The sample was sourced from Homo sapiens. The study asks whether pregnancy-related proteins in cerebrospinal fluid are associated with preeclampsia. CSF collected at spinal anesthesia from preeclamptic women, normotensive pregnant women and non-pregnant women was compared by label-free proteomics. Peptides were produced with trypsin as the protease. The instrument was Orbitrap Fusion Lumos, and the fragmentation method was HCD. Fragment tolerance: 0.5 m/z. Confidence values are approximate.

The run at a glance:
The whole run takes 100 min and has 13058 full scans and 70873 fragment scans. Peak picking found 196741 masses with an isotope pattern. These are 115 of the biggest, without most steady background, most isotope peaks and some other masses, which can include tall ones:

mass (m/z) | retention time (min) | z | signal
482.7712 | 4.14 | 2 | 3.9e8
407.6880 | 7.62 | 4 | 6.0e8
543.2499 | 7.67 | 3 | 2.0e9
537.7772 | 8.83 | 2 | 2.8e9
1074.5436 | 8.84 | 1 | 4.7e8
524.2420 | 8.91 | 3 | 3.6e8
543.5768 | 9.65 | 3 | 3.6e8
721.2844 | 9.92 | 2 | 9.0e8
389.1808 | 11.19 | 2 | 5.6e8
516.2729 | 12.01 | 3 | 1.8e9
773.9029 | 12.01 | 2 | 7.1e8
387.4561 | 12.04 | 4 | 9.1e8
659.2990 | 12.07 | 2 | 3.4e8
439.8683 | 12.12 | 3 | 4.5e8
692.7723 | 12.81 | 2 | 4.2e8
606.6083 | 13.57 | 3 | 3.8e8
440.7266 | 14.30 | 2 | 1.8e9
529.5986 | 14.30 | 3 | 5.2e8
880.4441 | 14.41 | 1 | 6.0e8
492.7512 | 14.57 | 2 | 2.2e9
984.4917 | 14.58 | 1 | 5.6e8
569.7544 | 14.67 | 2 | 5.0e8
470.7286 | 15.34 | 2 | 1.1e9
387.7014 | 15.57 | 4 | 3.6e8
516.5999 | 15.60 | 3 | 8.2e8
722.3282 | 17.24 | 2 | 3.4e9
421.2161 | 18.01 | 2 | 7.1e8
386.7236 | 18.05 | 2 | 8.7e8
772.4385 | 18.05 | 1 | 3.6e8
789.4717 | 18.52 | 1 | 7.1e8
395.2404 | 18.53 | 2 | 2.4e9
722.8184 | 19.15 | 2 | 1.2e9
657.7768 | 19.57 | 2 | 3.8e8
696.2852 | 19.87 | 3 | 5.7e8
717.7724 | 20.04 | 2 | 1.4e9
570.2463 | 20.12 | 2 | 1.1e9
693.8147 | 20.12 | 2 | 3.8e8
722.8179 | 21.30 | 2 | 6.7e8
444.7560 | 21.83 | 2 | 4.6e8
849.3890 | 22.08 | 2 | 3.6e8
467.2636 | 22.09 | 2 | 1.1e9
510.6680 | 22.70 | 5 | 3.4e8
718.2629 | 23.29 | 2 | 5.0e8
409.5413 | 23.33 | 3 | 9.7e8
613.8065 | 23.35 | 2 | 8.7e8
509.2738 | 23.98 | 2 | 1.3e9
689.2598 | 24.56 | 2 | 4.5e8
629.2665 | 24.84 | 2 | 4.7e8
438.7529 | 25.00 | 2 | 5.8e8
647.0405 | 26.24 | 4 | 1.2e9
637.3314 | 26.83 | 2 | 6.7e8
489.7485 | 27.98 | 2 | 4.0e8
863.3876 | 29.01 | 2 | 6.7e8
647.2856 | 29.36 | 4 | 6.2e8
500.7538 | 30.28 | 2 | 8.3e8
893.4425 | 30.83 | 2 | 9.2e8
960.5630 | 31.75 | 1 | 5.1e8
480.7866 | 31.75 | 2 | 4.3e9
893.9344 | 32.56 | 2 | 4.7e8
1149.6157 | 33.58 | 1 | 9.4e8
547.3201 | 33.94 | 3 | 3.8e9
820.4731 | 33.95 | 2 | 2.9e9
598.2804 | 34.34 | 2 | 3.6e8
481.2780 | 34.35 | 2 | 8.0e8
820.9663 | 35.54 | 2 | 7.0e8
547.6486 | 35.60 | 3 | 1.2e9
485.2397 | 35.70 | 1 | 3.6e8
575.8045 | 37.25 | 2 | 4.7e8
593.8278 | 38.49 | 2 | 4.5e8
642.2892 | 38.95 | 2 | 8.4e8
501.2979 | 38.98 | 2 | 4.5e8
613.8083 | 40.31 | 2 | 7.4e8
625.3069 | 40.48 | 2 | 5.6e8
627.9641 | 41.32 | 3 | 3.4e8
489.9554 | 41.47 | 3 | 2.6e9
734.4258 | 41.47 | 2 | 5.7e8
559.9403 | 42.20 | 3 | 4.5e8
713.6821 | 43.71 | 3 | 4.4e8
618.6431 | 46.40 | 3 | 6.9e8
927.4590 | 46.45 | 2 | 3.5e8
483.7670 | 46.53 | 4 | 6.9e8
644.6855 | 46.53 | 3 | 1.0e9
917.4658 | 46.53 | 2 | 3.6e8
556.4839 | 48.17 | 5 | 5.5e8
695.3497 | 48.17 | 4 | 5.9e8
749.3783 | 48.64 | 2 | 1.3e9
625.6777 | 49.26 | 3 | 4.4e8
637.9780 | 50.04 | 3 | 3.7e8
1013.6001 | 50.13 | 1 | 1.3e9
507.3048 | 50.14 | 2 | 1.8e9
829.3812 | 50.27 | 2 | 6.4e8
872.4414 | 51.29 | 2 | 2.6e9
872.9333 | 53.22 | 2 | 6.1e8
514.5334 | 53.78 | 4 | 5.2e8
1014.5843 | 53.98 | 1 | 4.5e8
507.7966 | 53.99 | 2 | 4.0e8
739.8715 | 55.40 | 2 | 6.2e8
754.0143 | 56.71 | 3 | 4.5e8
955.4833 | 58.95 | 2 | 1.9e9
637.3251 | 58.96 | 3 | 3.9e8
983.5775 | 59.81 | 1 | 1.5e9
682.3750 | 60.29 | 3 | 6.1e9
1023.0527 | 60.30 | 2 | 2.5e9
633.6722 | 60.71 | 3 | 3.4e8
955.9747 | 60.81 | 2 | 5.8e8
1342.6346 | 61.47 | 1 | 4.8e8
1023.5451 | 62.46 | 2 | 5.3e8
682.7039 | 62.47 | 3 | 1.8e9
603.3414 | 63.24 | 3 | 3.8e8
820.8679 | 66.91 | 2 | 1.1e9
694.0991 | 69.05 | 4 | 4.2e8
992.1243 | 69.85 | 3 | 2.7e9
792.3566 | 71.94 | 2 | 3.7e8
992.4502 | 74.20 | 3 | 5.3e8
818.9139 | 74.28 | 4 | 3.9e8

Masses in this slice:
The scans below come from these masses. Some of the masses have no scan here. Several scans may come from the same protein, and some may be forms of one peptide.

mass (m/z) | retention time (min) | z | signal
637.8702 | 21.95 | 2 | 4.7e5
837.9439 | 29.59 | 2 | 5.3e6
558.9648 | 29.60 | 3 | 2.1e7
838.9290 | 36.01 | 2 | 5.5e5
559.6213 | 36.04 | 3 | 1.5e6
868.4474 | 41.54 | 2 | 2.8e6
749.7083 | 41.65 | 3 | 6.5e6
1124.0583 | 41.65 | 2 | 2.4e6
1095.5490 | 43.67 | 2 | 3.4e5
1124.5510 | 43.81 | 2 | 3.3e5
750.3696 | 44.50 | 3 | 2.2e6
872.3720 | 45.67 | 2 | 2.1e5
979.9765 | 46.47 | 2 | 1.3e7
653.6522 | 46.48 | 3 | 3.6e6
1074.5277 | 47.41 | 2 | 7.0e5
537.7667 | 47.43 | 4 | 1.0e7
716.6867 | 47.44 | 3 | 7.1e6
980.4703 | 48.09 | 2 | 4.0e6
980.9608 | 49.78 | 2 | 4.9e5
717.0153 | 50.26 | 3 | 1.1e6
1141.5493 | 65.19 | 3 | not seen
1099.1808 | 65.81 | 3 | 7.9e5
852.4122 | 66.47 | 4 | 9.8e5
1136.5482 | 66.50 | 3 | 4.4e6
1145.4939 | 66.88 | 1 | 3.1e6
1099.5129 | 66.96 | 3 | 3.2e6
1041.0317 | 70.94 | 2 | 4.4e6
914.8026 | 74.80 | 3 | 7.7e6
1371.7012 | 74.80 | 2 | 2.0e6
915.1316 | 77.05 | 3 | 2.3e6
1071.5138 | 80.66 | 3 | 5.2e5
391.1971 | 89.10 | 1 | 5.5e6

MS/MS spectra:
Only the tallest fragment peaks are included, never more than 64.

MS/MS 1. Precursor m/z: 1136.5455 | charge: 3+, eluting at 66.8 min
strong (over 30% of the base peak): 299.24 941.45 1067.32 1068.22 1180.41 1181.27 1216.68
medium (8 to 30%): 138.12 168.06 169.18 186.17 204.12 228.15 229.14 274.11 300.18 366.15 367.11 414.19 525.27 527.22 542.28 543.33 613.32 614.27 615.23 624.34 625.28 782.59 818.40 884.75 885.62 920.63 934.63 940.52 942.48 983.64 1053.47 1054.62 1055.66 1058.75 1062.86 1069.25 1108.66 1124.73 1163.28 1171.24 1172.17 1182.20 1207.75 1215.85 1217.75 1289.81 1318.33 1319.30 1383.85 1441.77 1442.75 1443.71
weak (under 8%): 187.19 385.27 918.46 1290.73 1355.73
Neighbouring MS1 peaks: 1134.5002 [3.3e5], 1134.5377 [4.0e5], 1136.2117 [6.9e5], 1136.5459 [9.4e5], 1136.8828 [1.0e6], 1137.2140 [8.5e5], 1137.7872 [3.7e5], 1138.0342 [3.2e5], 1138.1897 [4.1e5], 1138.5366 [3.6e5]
Potential peptides:
* VQ(+0.98)ALNDMGFAPEPAVVMGHSGEDLPMVAPGN(+0.98)VR (0.35)
* VQALNDMGFAPEPAVVMGHSGEDLPMVAPGN(+0.98)VR isolated at M+1 (0.30)
* VQALN(+0.98)DMGFAPEPAVVMGHSGEDLPMVAPGN(+0.98)VR (0.25)
What each peak is (first sequence): y23++ at 1180.41; y21++ at 1067.32; y9 at 941.45; y26++ at 1318.33; y2 at 274.11; y10 at 1054.62; y5 at 543.33; y17++ at 884.75; y6 at 614.27; y9 13C at 942.48; y27++ at 1383.85; y25++ at 1289.81; y14 or b14 at 1442.75; y5-H2O at 525.27; b6-H2O at 624.34; y6 13C at 615.23; b5 at 527.22; y19++ or b19++ at 983.64; y13 at 1355.73; a4 at 385.27

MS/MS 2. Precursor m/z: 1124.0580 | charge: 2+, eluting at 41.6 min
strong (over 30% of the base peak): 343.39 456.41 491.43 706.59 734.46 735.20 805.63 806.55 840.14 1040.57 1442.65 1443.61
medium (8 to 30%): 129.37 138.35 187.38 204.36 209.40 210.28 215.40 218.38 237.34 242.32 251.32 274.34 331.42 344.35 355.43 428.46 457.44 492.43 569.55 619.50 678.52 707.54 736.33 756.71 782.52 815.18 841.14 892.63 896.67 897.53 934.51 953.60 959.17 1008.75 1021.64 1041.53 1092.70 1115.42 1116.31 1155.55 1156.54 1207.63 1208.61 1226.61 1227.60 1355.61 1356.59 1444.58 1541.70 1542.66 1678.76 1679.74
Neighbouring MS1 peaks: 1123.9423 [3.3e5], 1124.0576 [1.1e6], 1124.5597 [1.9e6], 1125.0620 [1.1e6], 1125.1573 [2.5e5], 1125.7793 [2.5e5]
Potential peptides:
* TLQIIHVSEADSGNYQC(+57.02)IAK (0.99)
What each peak is: b3 at 343.39; b4 at 456.41; b6 at 706.59; y13 at 1442.65; b7 at 805.63; y15++ at 840.14; y13 13C at 1443.61; y9 at 1040.57; y4 at 491.43; b7 13C at 806.55; b6 13C at 707.54; y7 or y16++ at 896.67; b5 at 569.55; y2 at 218.38; y11 at 1226.61; prec-H2O++ at 1115.42; y9 13C at 1041.53; b11 at 1207.63; y8 at 953.60; y10 at 1155.55; y14 at 1541.70; b2 at 215.40; a2 at 187.38; y5 at 619.50; y15 at 1678.76; a6 or y12++ at 678.52; b15++ at 815.18; y11 13C at 1227.60; y15 13C at 1679.74; b4 13C at 457.44; b9 at 1021.64; y14 13C at 1542.66; b11 13C at 1208.61; y12 at 1355.61; y6 at 782.52; y3 at 331.42; b8 at 892.63; b10 at 1092.70; a4 at 428.46; b17++ at 959.17; y4 13C at 492.43; y1-H2O at 129.37; y10 13C at 1156.54; y12 13C at 1356.59

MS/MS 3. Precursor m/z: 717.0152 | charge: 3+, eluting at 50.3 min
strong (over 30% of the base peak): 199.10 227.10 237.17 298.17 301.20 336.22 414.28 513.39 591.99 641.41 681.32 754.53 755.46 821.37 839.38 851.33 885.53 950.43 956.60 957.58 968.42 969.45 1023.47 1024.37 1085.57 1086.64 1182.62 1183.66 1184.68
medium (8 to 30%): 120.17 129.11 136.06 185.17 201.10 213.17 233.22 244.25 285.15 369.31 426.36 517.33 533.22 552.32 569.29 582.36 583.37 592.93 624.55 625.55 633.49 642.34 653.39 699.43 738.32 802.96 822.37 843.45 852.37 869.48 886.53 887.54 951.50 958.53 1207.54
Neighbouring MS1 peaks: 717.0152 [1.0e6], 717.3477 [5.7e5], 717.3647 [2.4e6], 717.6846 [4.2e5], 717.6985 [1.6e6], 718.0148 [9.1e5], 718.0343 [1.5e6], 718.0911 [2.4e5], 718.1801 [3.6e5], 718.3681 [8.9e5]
Potential peptides:
* IFFHLNAVALGDGGHYTC(+57.02)R(+0.98) (0.35)
* none of these (0.65)
What each peak is: y9 at 1023.47; y2 at 336.22; y7 at 851.33; y9 13C at 1024.37; y11 at 1207.54; y4-H2O at 582.36; y7++ at 426.36; y15++ at 802.96; b7 at 843.45; imm. Y at 136.06; a4 or b15+++ at 517.33; a2 at 233.22; y5++ at 369.31; imm. F at 120.17

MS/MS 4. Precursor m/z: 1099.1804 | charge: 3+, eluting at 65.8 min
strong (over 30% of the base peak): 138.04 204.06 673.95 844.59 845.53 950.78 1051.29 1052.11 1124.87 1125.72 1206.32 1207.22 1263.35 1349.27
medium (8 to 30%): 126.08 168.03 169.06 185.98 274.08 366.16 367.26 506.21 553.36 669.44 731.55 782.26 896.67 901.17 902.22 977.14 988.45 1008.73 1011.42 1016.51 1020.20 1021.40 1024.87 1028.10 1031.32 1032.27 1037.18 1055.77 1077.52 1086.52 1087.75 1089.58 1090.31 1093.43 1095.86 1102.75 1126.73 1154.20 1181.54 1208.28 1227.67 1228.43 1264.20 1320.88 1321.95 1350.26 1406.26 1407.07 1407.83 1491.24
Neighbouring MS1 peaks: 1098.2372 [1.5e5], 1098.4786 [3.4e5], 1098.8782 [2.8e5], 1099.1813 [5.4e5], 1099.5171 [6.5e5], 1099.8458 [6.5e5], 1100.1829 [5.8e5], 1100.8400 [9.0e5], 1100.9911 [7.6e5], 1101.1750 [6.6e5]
Potential peptides:
* VSQGLNGDLYFSN(+0.98)VLPEDTREDYIC(+57.02)YAR (0.90)
What each peak is: b16-H2O++ or y13++ at 844.59; y19++ at 1206.32; y18++ at 1124.87; y10++ at 673.95; y22++ at 1349.27; y15++ at 950.78; y20++ at 1263.35; y17++ at 1051.29; y14++ at 901.17; y23++ at 1406.26; y21++ at 1320.88; y8 at 1089.58; prec-H2O+++ at 1093.43; y11++ at 731.55; y25++ at 1491.24

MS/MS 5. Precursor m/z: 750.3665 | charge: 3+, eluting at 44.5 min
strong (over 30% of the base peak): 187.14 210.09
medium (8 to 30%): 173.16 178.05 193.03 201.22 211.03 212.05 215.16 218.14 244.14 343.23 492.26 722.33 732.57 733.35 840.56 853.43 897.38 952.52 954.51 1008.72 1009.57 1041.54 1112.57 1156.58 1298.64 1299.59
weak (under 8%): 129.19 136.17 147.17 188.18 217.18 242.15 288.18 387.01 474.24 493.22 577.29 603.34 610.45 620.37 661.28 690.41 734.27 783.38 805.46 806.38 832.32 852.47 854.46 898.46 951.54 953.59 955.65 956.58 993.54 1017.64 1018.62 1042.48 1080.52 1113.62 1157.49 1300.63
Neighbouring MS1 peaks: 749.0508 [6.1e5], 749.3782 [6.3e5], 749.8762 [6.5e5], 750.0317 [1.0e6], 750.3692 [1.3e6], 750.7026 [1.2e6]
Potential peptides:
* TLQIIHVSEADSGNYQ(+0.98)C(+57.02)IAK isolated at M+1 (0.75)
* TLQIIHVSEADSGN(+0.98)YQ(+0.98)C(+57.02)IAK (0.10)
* none of these (0.15)
The 1 Da shift has two readings: isotope or deamidation.
What each peak is (first sequence): a2 at 187.14; y13++ at 722.33; b2 at 215.16; y8 at 954.51; y18-H2O++ at 1008.72; b14++ at 733.35; y15++ at 840.56; y9 at 1041.54; y2 at 218.14; y7 at 897.38; y2-NH3 at 201.22; b3 at 343.23; y10 at 1156.58; y1 at 147.17; y6 at 783.38; y18++ at 1017.64; y1-H2O at 129.19; imm. Y at 136.17; y8 13C at 955.65; b7 at 805.46; y7 13C at 898.46; y5 at 620.37; y5-NH3 at 603.34; y4-NH3 at 474.24; y10 13C at 1157.49

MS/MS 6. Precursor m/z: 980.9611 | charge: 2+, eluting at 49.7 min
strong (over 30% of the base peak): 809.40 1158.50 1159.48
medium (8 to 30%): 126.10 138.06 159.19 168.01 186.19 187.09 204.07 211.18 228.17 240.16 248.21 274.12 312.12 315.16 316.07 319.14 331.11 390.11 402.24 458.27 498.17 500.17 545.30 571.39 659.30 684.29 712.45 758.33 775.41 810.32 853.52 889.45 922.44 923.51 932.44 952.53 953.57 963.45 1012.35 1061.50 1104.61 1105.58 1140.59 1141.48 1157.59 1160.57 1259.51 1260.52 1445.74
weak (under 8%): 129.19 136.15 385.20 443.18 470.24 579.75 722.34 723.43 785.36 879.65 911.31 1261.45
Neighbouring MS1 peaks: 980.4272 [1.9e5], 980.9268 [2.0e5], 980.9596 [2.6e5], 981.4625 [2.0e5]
Potential peptides:
* SVQ(+0.98)LSWTPGDDN(+0.98)NSPITK (0.90)
* SVQ(+0.98)LSWTPGDDNN(+0.98)SPITK (0.05)
The doubt is over which residue is modified.
What each peak is (first sequence): y11 at 1158.50; y11 13C at 1159.48; y12 at 1259.51; y12 13C at 1260.52; b3 at 316.07; y4 at 458.27; b2 at 187.09; y10 at 1061.50; y2 at 248.21; y6 at 659.30; b6-H2O at 684.29; y11-NH3 at 1141.48; y5 at 545.30; a7 at 775.41; y8 at 889.45; b5-H2O at 498.17; y13 at 1445.74; y13++ at 723.43; b7-H2O at 785.36; y11++ at 579.75; y1-H2O at 129.19

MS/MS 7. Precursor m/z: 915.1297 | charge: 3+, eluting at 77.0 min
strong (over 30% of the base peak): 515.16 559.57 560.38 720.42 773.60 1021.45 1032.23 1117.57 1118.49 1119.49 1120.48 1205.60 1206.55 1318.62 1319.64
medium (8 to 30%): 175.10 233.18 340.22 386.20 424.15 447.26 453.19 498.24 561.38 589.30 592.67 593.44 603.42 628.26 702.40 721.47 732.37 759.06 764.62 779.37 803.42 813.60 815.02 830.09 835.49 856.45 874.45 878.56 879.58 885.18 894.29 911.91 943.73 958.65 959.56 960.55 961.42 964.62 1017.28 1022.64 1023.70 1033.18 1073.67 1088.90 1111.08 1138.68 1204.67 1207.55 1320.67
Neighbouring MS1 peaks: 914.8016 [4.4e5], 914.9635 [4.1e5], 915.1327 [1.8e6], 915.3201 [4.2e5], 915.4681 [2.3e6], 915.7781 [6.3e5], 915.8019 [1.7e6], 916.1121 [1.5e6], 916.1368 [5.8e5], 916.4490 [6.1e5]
Potential peptides: none found

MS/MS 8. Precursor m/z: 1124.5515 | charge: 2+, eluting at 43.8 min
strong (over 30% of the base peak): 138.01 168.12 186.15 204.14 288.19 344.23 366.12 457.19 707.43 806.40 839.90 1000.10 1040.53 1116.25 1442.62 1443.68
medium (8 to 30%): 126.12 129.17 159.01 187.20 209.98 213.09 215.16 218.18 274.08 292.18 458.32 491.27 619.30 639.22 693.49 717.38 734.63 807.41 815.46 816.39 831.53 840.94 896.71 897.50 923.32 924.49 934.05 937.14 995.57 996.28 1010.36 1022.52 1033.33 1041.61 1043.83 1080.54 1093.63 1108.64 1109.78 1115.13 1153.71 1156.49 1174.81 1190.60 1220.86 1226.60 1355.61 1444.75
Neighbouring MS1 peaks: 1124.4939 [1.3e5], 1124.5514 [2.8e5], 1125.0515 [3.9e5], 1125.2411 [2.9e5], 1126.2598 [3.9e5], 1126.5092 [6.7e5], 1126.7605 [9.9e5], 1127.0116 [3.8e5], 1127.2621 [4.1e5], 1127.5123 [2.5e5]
Compared with scan 2, this peptide measures about 0.99 Da heavier. Recurring here: that scan's y2, y4, y5, y9, y11, y12, y13 and y15++.
Potential peptides:
* TLQ(+0.98)IIHVSEADSGNYQC(+57.02)IAK (0.99)
What each peak is: b3 at 344.23; b6 at 707.43; y15++ at 839.90; b4 at 457.19; b7 at 806.40; y9 at 1040.53; y13 13C at 1443.68; y13 at 1442.62; y4 at 491.27; b2 at 215.16; b7 13C at 807.41; b10 at 1093.63; y9 13C at 1041.61; y11 at 1226.60; y1-H2O at 129.17; y16++ at 896.71; b15++ at 815.46; b11-H2O at 1190.60; b4 13C at 458.32; b9 at 1022.52; y5 at 619.30; y2 at 218.18; y12 at 1355.61

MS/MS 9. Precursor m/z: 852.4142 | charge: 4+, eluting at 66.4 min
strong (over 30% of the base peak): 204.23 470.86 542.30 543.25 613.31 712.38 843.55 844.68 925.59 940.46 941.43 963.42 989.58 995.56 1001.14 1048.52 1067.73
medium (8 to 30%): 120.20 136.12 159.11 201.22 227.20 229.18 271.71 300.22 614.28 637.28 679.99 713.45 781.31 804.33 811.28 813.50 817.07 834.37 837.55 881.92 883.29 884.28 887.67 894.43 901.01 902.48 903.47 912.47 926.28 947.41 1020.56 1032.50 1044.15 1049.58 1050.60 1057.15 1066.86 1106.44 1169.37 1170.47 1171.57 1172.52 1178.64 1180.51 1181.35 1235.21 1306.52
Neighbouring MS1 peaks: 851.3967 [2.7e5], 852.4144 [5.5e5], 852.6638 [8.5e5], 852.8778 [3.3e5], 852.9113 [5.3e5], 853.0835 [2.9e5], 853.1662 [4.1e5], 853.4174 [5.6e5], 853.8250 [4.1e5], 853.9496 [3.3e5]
Potential peptides:
* VQ(+0.98)ALNDMGFAPEPAVVMGHSGEDLPMVAPGNVR (0.85)
* none of these (0.15)
What each peak is: y5 at 542.30; y9++ at 470.86; y6 at 613.31; y7 at 712.38; y9 at 940.46; y5 13C at 543.25; y8 at 843.55; y9 13C at 941.43; b10 at 1048.52; b2 at 229.18; y7 13C at 713.45; y5++ at 271.71; y23++ at 1180.51; b10 13C at 1049.58; b3 at 300.22; imm. F at 120.20

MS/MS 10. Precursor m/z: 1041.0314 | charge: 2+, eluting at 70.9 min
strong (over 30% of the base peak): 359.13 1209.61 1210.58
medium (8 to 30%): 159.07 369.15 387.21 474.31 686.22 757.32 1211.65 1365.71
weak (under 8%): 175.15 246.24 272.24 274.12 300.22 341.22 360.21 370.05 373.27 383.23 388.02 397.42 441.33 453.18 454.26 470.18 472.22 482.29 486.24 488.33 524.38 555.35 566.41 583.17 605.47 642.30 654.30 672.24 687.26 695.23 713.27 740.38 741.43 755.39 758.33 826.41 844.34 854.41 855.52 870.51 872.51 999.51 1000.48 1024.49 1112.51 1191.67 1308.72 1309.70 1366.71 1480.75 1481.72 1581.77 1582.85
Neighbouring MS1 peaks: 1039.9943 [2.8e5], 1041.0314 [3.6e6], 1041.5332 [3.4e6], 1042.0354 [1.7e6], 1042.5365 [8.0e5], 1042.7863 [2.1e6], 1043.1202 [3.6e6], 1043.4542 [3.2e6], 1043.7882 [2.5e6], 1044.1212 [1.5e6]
Potential peptides:
* ISWLTN(+0.98)GVPIEIAPDDPSR (0.90)
What each peak is: y11 at 1209.61; y11 13C at 1210.58; y3 or a3 at 359.13; y7 at 757.32; y6 at 686.22; b3-H2O at 369.15; imm. W at 159.07; b11 at 1211.65; y13 at 1365.71; y4 at 474.31; b3 at 387.21; y14 at 1480.75; y8 at 870.51; y9 at 999.51; y7 13C at 758.33; b8-H2O at 854.41; y6 13C at 687.26; y14 13C at 1481.72; a4 at 472.22; b3-H2O 13C at 370.05; y11++ at 605.47; y15 at 1581.77; y9 13C at 1000.48; b7-H2O at 755.39; y15 13C at 1582.85; y13 13C at 1366.71; y1 at 175.15; b3 13C at 388.02; y12 at 1308.72; y7-NH3 at 740.38; y11-H2O at 1191.67; b4-H2O at 482.29; b8 at 872.51; y10 at 1112.51; y3-H2O at 341.22

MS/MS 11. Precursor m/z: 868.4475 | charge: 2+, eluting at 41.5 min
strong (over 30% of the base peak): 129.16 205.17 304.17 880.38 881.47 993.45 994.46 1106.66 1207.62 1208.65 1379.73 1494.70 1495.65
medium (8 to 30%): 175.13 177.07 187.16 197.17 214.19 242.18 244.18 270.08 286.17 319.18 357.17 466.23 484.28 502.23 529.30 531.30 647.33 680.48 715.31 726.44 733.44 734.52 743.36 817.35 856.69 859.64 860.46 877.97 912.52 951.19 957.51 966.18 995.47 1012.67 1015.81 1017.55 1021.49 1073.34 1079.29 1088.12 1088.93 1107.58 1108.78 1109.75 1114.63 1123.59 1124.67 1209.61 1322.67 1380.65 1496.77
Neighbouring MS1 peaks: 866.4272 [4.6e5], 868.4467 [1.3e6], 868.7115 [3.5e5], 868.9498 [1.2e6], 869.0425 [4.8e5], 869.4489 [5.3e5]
Potential peptides:
* KIDGDTIIFSN(+0.98)VQER (0.60)
* KIDGDTIIFSNVQ(+0.98)ER (0.35)
The doubt is over which residue is modified.
What each peak is (first sequence): y8 at 993.45; y7 at 880.38; y10 at 1207.62; y13 at 1494.70; y12 at 1379.73; y2 at 304.17; y8 13C at 994.46; y13 13C at 1495.65; y9 at 1106.66; y7 13C at 881.47; y10 13C at 1208.65; y6 at 733.44; b3 at 357.17; prec-H2O++ at 859.64; b5 at 529.30; y12 13C at 1380.65; y9 13C at 1107.58; b2 at 242.18; b9++ at 502.23; y1 at 175.13; y4 at 531.30; b7 at 743.36; y6-H2O at 715.31; y11 at 1322.67; b7-NH3 at 726.44; y2-H2O at 286.17; a2 at 214.19

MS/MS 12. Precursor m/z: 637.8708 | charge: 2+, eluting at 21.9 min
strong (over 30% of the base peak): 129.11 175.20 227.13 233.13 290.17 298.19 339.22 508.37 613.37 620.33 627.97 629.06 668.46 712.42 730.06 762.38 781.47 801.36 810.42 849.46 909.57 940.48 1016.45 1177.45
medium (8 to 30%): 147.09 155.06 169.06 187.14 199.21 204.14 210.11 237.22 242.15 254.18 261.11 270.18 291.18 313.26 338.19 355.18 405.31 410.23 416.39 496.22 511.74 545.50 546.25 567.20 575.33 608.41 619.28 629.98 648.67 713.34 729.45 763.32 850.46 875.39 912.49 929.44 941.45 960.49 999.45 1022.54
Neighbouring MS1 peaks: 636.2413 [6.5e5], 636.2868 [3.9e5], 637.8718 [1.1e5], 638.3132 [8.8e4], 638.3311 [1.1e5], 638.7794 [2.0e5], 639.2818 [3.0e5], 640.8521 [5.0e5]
Potential peptides:
* ALGAIHHTISVR (0.99)
What each peak is: b8 at 801.36; prec-H2O++ at 629.06; y1 at 175.20; y7 at 849.46; y6 at 712.42; y5 at 575.33; b3 at 242.15; b4 at 313.26

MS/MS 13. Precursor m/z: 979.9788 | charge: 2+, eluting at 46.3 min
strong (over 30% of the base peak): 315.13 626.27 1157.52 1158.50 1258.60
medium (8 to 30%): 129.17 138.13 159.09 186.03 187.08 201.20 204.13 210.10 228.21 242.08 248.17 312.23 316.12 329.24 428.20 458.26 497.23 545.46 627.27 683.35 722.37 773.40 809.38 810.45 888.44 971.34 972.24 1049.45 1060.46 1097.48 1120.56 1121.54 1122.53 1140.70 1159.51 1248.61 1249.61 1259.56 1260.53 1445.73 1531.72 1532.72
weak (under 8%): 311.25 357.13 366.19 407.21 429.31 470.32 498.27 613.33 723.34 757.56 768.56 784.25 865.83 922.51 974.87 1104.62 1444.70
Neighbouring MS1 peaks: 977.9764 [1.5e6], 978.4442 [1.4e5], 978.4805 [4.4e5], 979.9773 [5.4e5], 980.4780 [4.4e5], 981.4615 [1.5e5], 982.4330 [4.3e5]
Relative to scan 6, the neutral mass is about 1.96 Da lighter. Shared peaks include that scan's b2, y2, y4 and y5.
Potential peptides:
* SVQLSWTPGDDNNSPITK (0.99)
What each peak is: y11 at 1157.52; y11 13C at 1158.50; b3 at 315.13; y12 at 1258.60; y12 13C at 1259.56; b2 at 187.08; y4 at 458.26; y8 at 888.44; y5 at 545.46; b5-H2O at 497.23; b4 at 428.20; y14 13C at 1532.72; y14 at 1531.72; y2 at 248.17; b6-H2O at 683.35; y7 at 773.40; y10 at 1060.46; y13 13C at 1445.73; y1-H2O at 129.17; y13 at 1444.70; b7-H2O at 784.25; y14-H2O++ at 757.56

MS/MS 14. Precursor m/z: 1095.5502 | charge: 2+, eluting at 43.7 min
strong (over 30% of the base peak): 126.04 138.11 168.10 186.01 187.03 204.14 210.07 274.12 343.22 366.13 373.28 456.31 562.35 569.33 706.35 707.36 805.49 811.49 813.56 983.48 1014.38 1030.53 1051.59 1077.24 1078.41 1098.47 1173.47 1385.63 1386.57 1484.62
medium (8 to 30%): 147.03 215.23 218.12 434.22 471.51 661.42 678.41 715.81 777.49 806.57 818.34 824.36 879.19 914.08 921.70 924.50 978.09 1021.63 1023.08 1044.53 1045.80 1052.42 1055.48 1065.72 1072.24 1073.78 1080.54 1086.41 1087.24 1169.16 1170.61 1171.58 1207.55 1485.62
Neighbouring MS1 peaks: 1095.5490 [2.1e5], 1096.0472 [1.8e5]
Relative to scan 2, this peptide measures about 57.02 Da lighter. Recurring here: that scan's b3, b4, b5, b6, b7, b9, b11 and y2. Shifted by that mass: that scan's y4 to 434.22, y5 to 562.35, y9 to 983.48, y10 to 1098.47, y13 to 1385.63.
Potential peptides:
* TLQIIHVSEADSGNYQCIAK (0.99)
What each peak is: b7 at 805.49; b3 at 343.22; b4 at 456.31; y13 at 1385.63; y15++ at 811.49; y13 13C at 1386.57; y5 at 562.35; y14 at 1484.62; y9 at 983.48; b6 at 706.35; y10 at 1098.47; b5 at 569.33; y2 at 218.12; a7 at 777.49; y4 at 434.22; b9 at 1021.63; b7 13C at 806.57; a6 at 678.41; y17++ at 924.50; b2 at 215.23; b16++ at 879.19; y14 13C at 1485.62; y10-H2O at 1080.54; b11 at 1207.55; y1 at 147.03; prec-H2O++ at 1086.41

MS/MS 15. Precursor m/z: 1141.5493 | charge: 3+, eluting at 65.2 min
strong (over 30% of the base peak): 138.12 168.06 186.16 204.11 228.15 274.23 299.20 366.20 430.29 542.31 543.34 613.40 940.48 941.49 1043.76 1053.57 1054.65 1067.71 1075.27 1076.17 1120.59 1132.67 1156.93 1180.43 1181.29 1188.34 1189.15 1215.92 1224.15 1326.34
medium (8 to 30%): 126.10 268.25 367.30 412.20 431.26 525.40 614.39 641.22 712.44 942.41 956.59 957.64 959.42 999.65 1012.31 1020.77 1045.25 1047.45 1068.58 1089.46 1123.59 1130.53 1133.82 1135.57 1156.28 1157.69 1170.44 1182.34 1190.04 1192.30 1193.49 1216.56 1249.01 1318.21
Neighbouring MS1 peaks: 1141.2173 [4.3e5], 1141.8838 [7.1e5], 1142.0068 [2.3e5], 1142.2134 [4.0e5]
Potential peptides:
* VQALNDMGFAPEPAVVM(+15.99)GHSGEDLPMVAPGNVR isolated at M+1 (0.80)
* none of these (0.20)
What each peak is: y23++ at 1188.34; b3 at 299.20; y5 at 542.31; b2 at 228.15; y9 at 940.48; y6 at 613.40; y21++ at 1075.27; y10 at 1053.57; y10 13C at 1054.65; y5 13C at 543.34; y2 at 274.23; y6 13C at 614.39; y7 at 712.44; y22-H2O++ at 1130.53; b6 at 641.22; b4 at 412.20; b9-NH3 at 959.42; prec-H2O+++ at 1135.57; b10 at 1047.45

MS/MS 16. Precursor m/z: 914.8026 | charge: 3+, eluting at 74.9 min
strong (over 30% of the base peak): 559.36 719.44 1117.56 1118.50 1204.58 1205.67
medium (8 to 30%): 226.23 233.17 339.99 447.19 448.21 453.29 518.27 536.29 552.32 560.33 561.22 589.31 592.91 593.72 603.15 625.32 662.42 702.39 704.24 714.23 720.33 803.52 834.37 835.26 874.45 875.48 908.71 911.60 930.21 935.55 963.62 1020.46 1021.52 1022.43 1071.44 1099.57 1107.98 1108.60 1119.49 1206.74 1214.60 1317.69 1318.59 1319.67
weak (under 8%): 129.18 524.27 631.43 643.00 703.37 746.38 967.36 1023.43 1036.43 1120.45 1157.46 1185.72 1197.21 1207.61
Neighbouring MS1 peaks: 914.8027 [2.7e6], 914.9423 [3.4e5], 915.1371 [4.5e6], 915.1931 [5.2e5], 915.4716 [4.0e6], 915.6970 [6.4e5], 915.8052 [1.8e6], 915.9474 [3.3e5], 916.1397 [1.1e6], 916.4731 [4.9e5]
Potential peptides:
* AAPYWITAPQNLVLSPGEDGTLIC(+57.02)R (0.99)
What each peak is: y10 at 1117.56; y11 at 1204.58; y10++ at 559.36; y10 13C at 1118.50; y6 at 719.44; y12 at 1317.69; y12 13C at 1318.59; y9 at 1020.46; b6 at 702.39; b5 at 589.31; b7 at 803.52; y9 13C at 1021.52; b8 at 874.45; b10 at 1099.57; y6 13C at 720.33; y7 at 834.37; y8 at 963.62; y3 at 448.21; y5 at 662.42; b6 13C at 703.37; a11 at 1185.72

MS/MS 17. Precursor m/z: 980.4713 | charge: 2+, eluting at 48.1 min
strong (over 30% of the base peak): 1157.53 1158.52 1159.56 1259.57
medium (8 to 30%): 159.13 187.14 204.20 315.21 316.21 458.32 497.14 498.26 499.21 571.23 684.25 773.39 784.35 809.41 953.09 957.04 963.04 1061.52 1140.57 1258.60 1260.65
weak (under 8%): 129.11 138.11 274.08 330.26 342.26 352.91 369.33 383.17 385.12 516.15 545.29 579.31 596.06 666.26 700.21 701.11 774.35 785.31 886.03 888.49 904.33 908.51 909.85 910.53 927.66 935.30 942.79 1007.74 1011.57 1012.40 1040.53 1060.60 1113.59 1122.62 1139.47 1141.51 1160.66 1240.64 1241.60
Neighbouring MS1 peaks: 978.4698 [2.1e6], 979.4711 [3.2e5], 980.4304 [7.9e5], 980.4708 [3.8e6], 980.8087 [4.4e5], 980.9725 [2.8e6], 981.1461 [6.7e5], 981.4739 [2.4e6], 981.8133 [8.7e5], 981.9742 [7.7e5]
Relative to scan 6, this peptide measures about 0.98 Da lighter. Shared peaks include that scan's b2, b3, y4, y5 and y11++.
Potential peptides:
* SVQ(+0.98)LSWTPGDDNNSPITK (0.85)
* SVQLSWTPGDDNNSPITK isolated at M+1 (0.10)
The 1 Da shift has two readings: isotope or deamidation.
What each peak is (first sequence): y11 at 1157.53; y12 at 1258.60; b2 at 187.14; b3 at 316.21; y4 at 458.32; y11-NH3 at 1140.57; b6-H2O at 684.25; b5-H2O at 498.26; y7 at 773.39; y1-H2O at 129.11; y11++ at 579.31; y11-H2O at 1139.47; y10 at 1060.60; y8 at 888.49; y11-NH3 13C at 1141.51; b5 at 516.15; y12-H2O at 1240.64; y5 at 545.29

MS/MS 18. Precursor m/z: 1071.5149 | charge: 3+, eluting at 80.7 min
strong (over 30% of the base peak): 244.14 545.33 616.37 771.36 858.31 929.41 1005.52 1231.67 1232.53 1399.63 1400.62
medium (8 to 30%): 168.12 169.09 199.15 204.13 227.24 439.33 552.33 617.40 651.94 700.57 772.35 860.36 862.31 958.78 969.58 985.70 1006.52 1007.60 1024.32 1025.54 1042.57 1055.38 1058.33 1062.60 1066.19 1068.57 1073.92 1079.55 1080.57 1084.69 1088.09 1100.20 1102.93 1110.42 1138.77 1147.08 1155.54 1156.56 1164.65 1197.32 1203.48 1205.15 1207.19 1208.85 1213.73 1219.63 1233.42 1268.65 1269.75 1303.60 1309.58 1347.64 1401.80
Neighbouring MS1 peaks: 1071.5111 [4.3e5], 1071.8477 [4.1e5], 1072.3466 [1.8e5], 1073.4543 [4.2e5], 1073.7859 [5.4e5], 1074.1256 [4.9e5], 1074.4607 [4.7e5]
Potential peptides:
* WSGDSAPVELILSDETLPAPEFSPEPESGR (0.90)
What each peak is: y13 at 1399.63; y11 at 1231.67; y13 13C at 1400.62; y7 at 771.36; y11++ at 616.37; y8 at 858.31; y9 at 1005.52; y11 13C at 1232.53; b9 or y17++ at 929.41; y5 at 545.33; y13++ at 700.57; b11 at 1155.54; y7 13C at 772.35; y9 13C at 1006.52; b10 at 1042.57; b11 13C at 1156.56; y12++ at 651.94; b12 at 1268.65; y22++ at 1207.19

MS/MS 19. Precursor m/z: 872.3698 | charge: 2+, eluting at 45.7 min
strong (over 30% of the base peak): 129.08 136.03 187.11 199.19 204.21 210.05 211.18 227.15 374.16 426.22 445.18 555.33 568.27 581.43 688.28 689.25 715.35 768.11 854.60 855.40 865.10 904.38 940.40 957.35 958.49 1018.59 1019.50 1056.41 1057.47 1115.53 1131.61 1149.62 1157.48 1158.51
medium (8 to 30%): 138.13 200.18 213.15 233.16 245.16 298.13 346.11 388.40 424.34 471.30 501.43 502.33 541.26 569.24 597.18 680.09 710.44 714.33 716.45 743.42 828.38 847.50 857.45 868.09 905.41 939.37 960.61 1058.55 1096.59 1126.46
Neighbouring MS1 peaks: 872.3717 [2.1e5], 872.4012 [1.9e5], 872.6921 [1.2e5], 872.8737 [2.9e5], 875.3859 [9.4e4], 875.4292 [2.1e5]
Potential peptides:
* EGDHEFLEVPEAQED (0.80)
* none of these (0.20)
What each peak is: b9 at 1056.41; y6 at 688.28; b9 13C at 1057.47; b8 at 957.35; b6 at 715.35; b8 13C at 958.49; y6 13C at 689.25; b2 at 187.11; b5 at 568.27; b6 13C at 716.45; b7 at 828.38; b8-H2O at 939.37; y2-H2O at 245.16

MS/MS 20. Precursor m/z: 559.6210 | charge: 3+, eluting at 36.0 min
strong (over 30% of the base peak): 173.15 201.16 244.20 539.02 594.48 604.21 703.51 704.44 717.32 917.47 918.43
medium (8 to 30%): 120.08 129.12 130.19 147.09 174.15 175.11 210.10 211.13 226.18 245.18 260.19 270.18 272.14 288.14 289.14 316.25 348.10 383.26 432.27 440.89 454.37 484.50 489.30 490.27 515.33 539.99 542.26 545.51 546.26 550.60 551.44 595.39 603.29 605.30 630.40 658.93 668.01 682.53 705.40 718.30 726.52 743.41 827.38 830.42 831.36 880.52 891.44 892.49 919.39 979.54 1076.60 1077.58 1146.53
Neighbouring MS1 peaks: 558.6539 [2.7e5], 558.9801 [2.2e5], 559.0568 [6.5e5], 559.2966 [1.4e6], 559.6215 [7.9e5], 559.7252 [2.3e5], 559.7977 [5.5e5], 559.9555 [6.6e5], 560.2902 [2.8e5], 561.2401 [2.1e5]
Potential peptides:
* N(+0.98)GVAQ(+0.98)EPVHLDSPAIK (0.98)
What each peak is: y13++ at 703.51; b2 at 173.15; y10++ at 539.02; y11-H2O++ at 594.48; a3 at 244.20; y12++ at 668.01; y1-H2O at 129.12; b3 at 272.14; y8++ at 440.89; y1 at 147.09; y8 at 880.52; y7 at 743.41; y5 at 515.33; y10 at 1076.60; y11++ at 603.29; y10 13C at 1077.58; y6 at 630.40; y9 at 979.54; y2 at 260.19

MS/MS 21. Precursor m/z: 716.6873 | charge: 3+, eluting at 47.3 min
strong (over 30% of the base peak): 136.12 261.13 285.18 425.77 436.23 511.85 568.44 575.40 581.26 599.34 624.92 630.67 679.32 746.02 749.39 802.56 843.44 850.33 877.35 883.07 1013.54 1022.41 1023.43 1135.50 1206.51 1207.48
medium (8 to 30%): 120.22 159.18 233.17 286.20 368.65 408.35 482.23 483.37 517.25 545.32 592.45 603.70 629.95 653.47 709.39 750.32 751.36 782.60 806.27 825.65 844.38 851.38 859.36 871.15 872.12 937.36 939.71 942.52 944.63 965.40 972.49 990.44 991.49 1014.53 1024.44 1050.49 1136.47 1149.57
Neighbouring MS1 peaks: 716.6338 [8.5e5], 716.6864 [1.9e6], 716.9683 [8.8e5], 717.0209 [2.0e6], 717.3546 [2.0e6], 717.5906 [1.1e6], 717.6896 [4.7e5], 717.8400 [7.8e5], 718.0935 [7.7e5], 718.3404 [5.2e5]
Potential peptides:
* IFFHLNAVALGDGGHYTC(+57.02)R (0.99)
What each peak is: y9 at 1022.41; y16+++ or y4-H2O at 581.26; y9 13C at 1023.43; y7 at 850.33; y7++ at 425.77; y15++ at 802.56; y11 at 1206.51; b9 at 1013.54; b7 at 843.44; y9++ at 511.85; y4 at 599.34; y10 at 1135.50; y11 13C at 1207.48; y18+++ at 679.32; y14++ at 746.02; imm. Y at 136.12; b2 at 261.13; y3 at 436.23; y10++ at 568.44; y12++ at 653.47; b8 at 942.52; a2 at 233.17; y17++ at 944.63; a4 or b15+++ at 517.25; y16++ at 871.15; y5++ at 368.65; y10 13C at 1136.47; b9 13C at 1014.53; b11++ at 592.45; imm. F at 120.22; y8 at 965.40; y11++ at 603.70; b7 13C at 844.38; y7 13C at 851.38; b4 at 545.32; b3 at 408.35

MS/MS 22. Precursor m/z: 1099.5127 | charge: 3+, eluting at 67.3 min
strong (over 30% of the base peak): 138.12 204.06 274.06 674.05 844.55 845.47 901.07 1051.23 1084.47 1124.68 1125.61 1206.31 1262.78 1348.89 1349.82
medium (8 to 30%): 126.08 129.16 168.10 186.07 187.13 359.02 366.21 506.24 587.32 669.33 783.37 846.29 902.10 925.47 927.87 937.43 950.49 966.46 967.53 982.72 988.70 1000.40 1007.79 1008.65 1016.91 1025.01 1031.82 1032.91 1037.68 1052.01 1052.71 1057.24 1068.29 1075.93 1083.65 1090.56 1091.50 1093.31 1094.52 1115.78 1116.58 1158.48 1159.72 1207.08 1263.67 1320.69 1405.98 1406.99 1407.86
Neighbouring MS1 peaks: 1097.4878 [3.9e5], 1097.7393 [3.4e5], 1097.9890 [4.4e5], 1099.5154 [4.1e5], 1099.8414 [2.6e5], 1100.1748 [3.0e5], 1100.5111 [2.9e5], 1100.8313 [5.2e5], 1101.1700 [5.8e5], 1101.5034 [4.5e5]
Potential peptides:
* VSQGLN(+0.98)GDLYFSNVLPEDTREDYIC(+57.02)YAR isolated at M+1 (0.55)
* VSQGLNGDLYFSN(+0.98)VLPEDTREDYIC(+57.02)YAR isolated at M+1 (0.30)
* none of these (0.15)
What each peak is (first sequence): y18++ at 1124.68; y13++ or b16-H2O++ at 844.55; y19++ at 1206.31; y17++ at 1051.23; y20++ at 1262.78; y10++ at 674.05; y14++ at 901.07; y22++ at 1348.89; y16++ at 1007.79; prec-H2O+++ at 1093.31; b18-H2O++ at 966.46; y15++ at 950.49; y23++ at 1405.98; b21-H2O++ at 1159.72

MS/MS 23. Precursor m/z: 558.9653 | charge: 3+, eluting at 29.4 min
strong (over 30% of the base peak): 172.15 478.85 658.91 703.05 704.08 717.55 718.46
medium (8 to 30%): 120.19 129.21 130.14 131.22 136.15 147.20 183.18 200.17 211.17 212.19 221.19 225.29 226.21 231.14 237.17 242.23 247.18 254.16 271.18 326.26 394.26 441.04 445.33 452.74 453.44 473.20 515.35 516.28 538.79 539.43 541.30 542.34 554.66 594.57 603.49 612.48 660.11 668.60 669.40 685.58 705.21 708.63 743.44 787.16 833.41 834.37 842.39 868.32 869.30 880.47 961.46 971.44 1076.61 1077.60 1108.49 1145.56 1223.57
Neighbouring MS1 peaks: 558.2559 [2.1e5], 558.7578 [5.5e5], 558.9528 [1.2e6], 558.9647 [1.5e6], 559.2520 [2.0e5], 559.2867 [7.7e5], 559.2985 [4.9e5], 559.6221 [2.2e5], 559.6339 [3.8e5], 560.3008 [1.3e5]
Compared with scan 20, this peptide measures about 1.97 Da lighter. The peaks in common include that scan's y5, y7, y8, y8++, y10, y10++, y11++ and y13++.
Potential peptides:
* NGVAQEPVHLDSPAIK (0.99)
What each peak is: y13++ at 703.05; b2 at 172.15; b3 at 271.18; y10 at 1076.61; y6-H2O at 612.48; y1-H2O at 129.21; y10++ at 538.79; y2-H2O at 242.23; y8++ at 441.04; b14++ at 708.63; y1 at 147.20; y11++ at 603.49; y5 at 515.35; y10 13C at 1077.60; y8 at 880.47; b3-NH3 at 254.16; y7 at 743.44

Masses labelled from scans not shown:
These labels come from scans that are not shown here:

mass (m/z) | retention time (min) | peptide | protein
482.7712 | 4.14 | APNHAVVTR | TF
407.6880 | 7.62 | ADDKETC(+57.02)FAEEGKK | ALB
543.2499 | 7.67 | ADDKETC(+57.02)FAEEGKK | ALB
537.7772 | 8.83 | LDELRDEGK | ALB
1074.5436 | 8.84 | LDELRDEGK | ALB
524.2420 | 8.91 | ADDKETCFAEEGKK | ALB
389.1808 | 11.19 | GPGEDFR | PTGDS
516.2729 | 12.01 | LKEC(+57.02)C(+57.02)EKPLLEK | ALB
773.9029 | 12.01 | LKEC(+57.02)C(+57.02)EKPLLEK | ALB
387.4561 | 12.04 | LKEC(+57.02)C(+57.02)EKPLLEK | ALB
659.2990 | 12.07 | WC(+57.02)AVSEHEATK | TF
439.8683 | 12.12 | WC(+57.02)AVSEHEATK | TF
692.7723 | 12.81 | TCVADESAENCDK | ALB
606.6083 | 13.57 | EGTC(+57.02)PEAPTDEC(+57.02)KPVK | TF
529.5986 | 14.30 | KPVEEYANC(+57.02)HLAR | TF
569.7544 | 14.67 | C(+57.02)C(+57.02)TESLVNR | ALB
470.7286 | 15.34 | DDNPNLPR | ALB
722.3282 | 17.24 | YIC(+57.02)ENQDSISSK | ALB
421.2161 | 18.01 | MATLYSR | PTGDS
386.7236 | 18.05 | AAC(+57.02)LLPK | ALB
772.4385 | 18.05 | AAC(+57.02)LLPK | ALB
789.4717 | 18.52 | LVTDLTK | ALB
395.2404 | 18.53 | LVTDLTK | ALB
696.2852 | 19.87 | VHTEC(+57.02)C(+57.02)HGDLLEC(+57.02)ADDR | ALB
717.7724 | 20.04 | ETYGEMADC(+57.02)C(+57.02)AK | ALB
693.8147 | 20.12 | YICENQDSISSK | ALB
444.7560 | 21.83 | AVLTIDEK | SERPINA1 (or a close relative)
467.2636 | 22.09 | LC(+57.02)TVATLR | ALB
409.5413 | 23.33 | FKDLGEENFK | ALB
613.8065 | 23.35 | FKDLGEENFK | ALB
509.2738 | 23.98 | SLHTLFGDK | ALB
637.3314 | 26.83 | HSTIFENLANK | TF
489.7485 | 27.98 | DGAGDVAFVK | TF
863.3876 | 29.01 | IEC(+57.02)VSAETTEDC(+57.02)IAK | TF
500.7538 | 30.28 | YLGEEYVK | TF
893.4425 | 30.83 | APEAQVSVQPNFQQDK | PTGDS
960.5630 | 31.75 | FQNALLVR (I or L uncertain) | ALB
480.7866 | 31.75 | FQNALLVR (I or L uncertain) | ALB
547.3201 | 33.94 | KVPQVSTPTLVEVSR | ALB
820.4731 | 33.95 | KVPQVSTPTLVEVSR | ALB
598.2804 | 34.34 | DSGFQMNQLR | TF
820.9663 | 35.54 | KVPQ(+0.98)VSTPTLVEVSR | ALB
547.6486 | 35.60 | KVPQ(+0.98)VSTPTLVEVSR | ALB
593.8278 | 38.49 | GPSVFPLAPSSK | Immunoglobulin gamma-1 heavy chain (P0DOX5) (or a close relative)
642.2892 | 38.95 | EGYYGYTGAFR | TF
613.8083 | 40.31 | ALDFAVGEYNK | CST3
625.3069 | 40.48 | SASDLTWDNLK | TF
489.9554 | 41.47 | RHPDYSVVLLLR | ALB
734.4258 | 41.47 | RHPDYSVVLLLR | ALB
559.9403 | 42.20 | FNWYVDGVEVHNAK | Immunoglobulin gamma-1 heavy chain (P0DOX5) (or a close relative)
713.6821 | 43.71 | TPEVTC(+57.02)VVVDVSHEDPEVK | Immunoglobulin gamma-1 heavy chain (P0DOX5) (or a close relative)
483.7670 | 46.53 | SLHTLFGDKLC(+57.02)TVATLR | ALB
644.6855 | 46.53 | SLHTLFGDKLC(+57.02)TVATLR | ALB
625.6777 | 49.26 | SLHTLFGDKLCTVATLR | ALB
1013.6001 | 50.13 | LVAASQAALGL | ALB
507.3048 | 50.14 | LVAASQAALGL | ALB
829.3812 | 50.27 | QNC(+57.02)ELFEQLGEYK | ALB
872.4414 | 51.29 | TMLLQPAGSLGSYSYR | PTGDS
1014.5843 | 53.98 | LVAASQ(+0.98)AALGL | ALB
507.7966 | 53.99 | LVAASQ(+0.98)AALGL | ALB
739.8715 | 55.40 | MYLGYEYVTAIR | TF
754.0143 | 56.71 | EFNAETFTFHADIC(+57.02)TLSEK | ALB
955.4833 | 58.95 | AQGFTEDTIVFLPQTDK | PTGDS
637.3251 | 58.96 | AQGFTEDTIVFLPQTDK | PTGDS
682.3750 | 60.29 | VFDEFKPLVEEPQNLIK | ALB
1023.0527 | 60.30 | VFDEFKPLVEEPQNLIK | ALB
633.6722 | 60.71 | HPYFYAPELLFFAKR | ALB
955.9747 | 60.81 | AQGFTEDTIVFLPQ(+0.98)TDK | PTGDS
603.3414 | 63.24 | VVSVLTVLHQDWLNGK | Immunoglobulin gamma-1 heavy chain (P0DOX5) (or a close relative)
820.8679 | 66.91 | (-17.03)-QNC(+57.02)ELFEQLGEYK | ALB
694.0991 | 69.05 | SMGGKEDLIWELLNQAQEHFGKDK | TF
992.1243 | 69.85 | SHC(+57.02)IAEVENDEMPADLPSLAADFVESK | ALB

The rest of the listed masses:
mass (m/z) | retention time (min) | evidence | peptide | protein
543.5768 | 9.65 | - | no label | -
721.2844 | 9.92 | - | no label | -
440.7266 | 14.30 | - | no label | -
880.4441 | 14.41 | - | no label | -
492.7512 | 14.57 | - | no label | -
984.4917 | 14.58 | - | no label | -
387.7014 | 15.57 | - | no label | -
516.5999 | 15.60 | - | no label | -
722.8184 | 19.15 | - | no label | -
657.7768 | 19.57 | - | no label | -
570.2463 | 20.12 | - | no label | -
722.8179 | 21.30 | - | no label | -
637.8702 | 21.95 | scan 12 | ALGAIHHTISVR | NRCAM
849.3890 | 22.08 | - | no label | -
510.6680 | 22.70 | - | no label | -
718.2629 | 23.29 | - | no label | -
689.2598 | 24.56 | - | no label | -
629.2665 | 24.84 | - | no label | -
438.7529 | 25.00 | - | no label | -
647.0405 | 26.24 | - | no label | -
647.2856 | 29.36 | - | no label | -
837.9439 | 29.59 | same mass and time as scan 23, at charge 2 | NGVAQEPVHLDSPAIK | A1BG
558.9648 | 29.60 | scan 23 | NGVAQEPVHLDSPAIK | A1BG
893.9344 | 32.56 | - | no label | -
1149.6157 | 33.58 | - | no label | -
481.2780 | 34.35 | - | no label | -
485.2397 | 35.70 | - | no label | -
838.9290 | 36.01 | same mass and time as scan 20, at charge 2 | N(+0.98)GVAQ(+0.98)EPVHLDSPAIK | A1BG
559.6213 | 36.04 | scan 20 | N(+0.98)GVAQ(+0.98)EPVHLDSPAIK | A1BG
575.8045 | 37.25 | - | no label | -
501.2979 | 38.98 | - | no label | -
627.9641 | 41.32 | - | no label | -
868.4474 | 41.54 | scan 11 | KIDGDTIIFSN(+0.98)VQER (site uncertain) | NRCAM
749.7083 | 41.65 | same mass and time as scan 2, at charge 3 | TLQIIHVSEADSGNYQC(+57.02)IAK | NRCAM
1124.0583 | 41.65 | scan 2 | TLQIIHVSEADSGNYQC(+57.02)IAK | NRCAM
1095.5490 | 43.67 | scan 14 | TLQIIHVSEADSGNYQCIAK | NRCAM
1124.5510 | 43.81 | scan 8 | TLQ(+0.98)IIHVSEADSGNYQC(+57.02)IAK | NRCAM
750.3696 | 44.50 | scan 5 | TLQIIHVSEADSGNYQ(+0.98)C(+57.02)IAK isolated at M+1 (uncertain) | NRCAM
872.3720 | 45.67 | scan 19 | EGDHEFLEVPEAQED (uncertain) | A1BG, if the peptide is right
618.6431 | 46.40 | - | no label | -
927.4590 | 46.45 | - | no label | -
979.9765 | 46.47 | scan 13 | SVQLSWTPGDDNNSPITK | NRCAM
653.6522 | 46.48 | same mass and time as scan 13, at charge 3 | SVQLSWTPGDDNNSPITK | NRCAM
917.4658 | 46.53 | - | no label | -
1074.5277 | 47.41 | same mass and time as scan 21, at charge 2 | IFFHLNAVALGDGGHYTC(+57.02)R | A1BG
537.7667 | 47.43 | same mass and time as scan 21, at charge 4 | IFFHLNAVALGDGGHYTC(+57.02)R | A1BG
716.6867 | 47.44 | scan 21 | IFFHLNAVALGDGGHYTC(+57.02)R | A1BG
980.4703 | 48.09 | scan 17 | SVQ(+0.98)LSWTPGDDNNSPITK | NRCAM
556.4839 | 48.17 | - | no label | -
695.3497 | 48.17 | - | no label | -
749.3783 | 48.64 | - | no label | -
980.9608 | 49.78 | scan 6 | SVQ(+0.98)LSWTPGDDN(+0.98)NSPITK (site uncertain) | NRCAM
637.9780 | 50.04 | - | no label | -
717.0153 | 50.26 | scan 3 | IFFHLNAVALGDGGHYTC(+57.02)R(+0.98) (only a guess) | A1BG, if the peptide is right
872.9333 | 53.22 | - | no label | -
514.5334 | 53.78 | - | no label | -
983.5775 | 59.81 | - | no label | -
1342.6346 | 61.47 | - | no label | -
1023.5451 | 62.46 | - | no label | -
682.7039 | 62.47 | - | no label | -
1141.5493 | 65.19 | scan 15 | VQALNDMGFAPEPAVVM(+15.99)GHSGEDLPMVAPGNVR isolated at M+1 (uncertain) | NRCAM, if the peptide is right
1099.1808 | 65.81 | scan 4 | VSQGLNGDLYFSN(+0.98)VLPEDTREDYIC(+57.02)YAR | NRCAM
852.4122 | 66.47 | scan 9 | VQ(+0.98)ALNDMGFAPEPAVVMGHSGEDLPMVAPGNVR | NRCAM
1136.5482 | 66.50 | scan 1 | VQ(+0.98)ALNDMGFAPEPAVVMGHSGEDLPMVAPGN(+0.98)VR (modification uncertain) | NRCAM
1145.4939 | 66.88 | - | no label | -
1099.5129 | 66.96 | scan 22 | VSQGLN(+0.98)GDLYFSNVLPEDTREDYIC(+57.02)YAR isolated at M+1 (uncertain) | NRCAM
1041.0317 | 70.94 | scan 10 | ISWLTN(+0.98)GVPIEIAPDDPSR | NRCAM
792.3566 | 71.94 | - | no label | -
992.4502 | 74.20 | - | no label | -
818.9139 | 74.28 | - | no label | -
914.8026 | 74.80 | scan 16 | AAPYWITAPQNLVLSPGEDGTLIC(+57.02)R | NRCAM
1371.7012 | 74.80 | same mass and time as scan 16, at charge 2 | AAPYWITAPQNLVLSPGEDGTLIC(+57.02)R | NRCAM
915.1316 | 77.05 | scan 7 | no label | -
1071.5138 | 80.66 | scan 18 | WSGDSAPVELILSDETLPAPEFSPEPESGR | A1BG
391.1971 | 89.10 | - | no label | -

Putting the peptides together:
- Scans 1, 2, 4, 5, 6, 8, 9, 10, 11, 12, 13, 14, 16, 17 and 22: 8 peptides of Neuronal cell adhesion molecule (NRCAM, Q92823). These scans cover residues 194-221, 324-343, 345-356, 359-383, 392-425, 662-679 and 821-853 of its 1304 residues. Scan 15 may belong here too.
- Scans 18, 20, 21 and 23: 3 peptides of Alpha-1B-glycoprotein (A1BG, P04217). These scans cover residues 63-78, 262-280 and 290-319 of its 495 residues. Scans 3 and 19 may belong here too.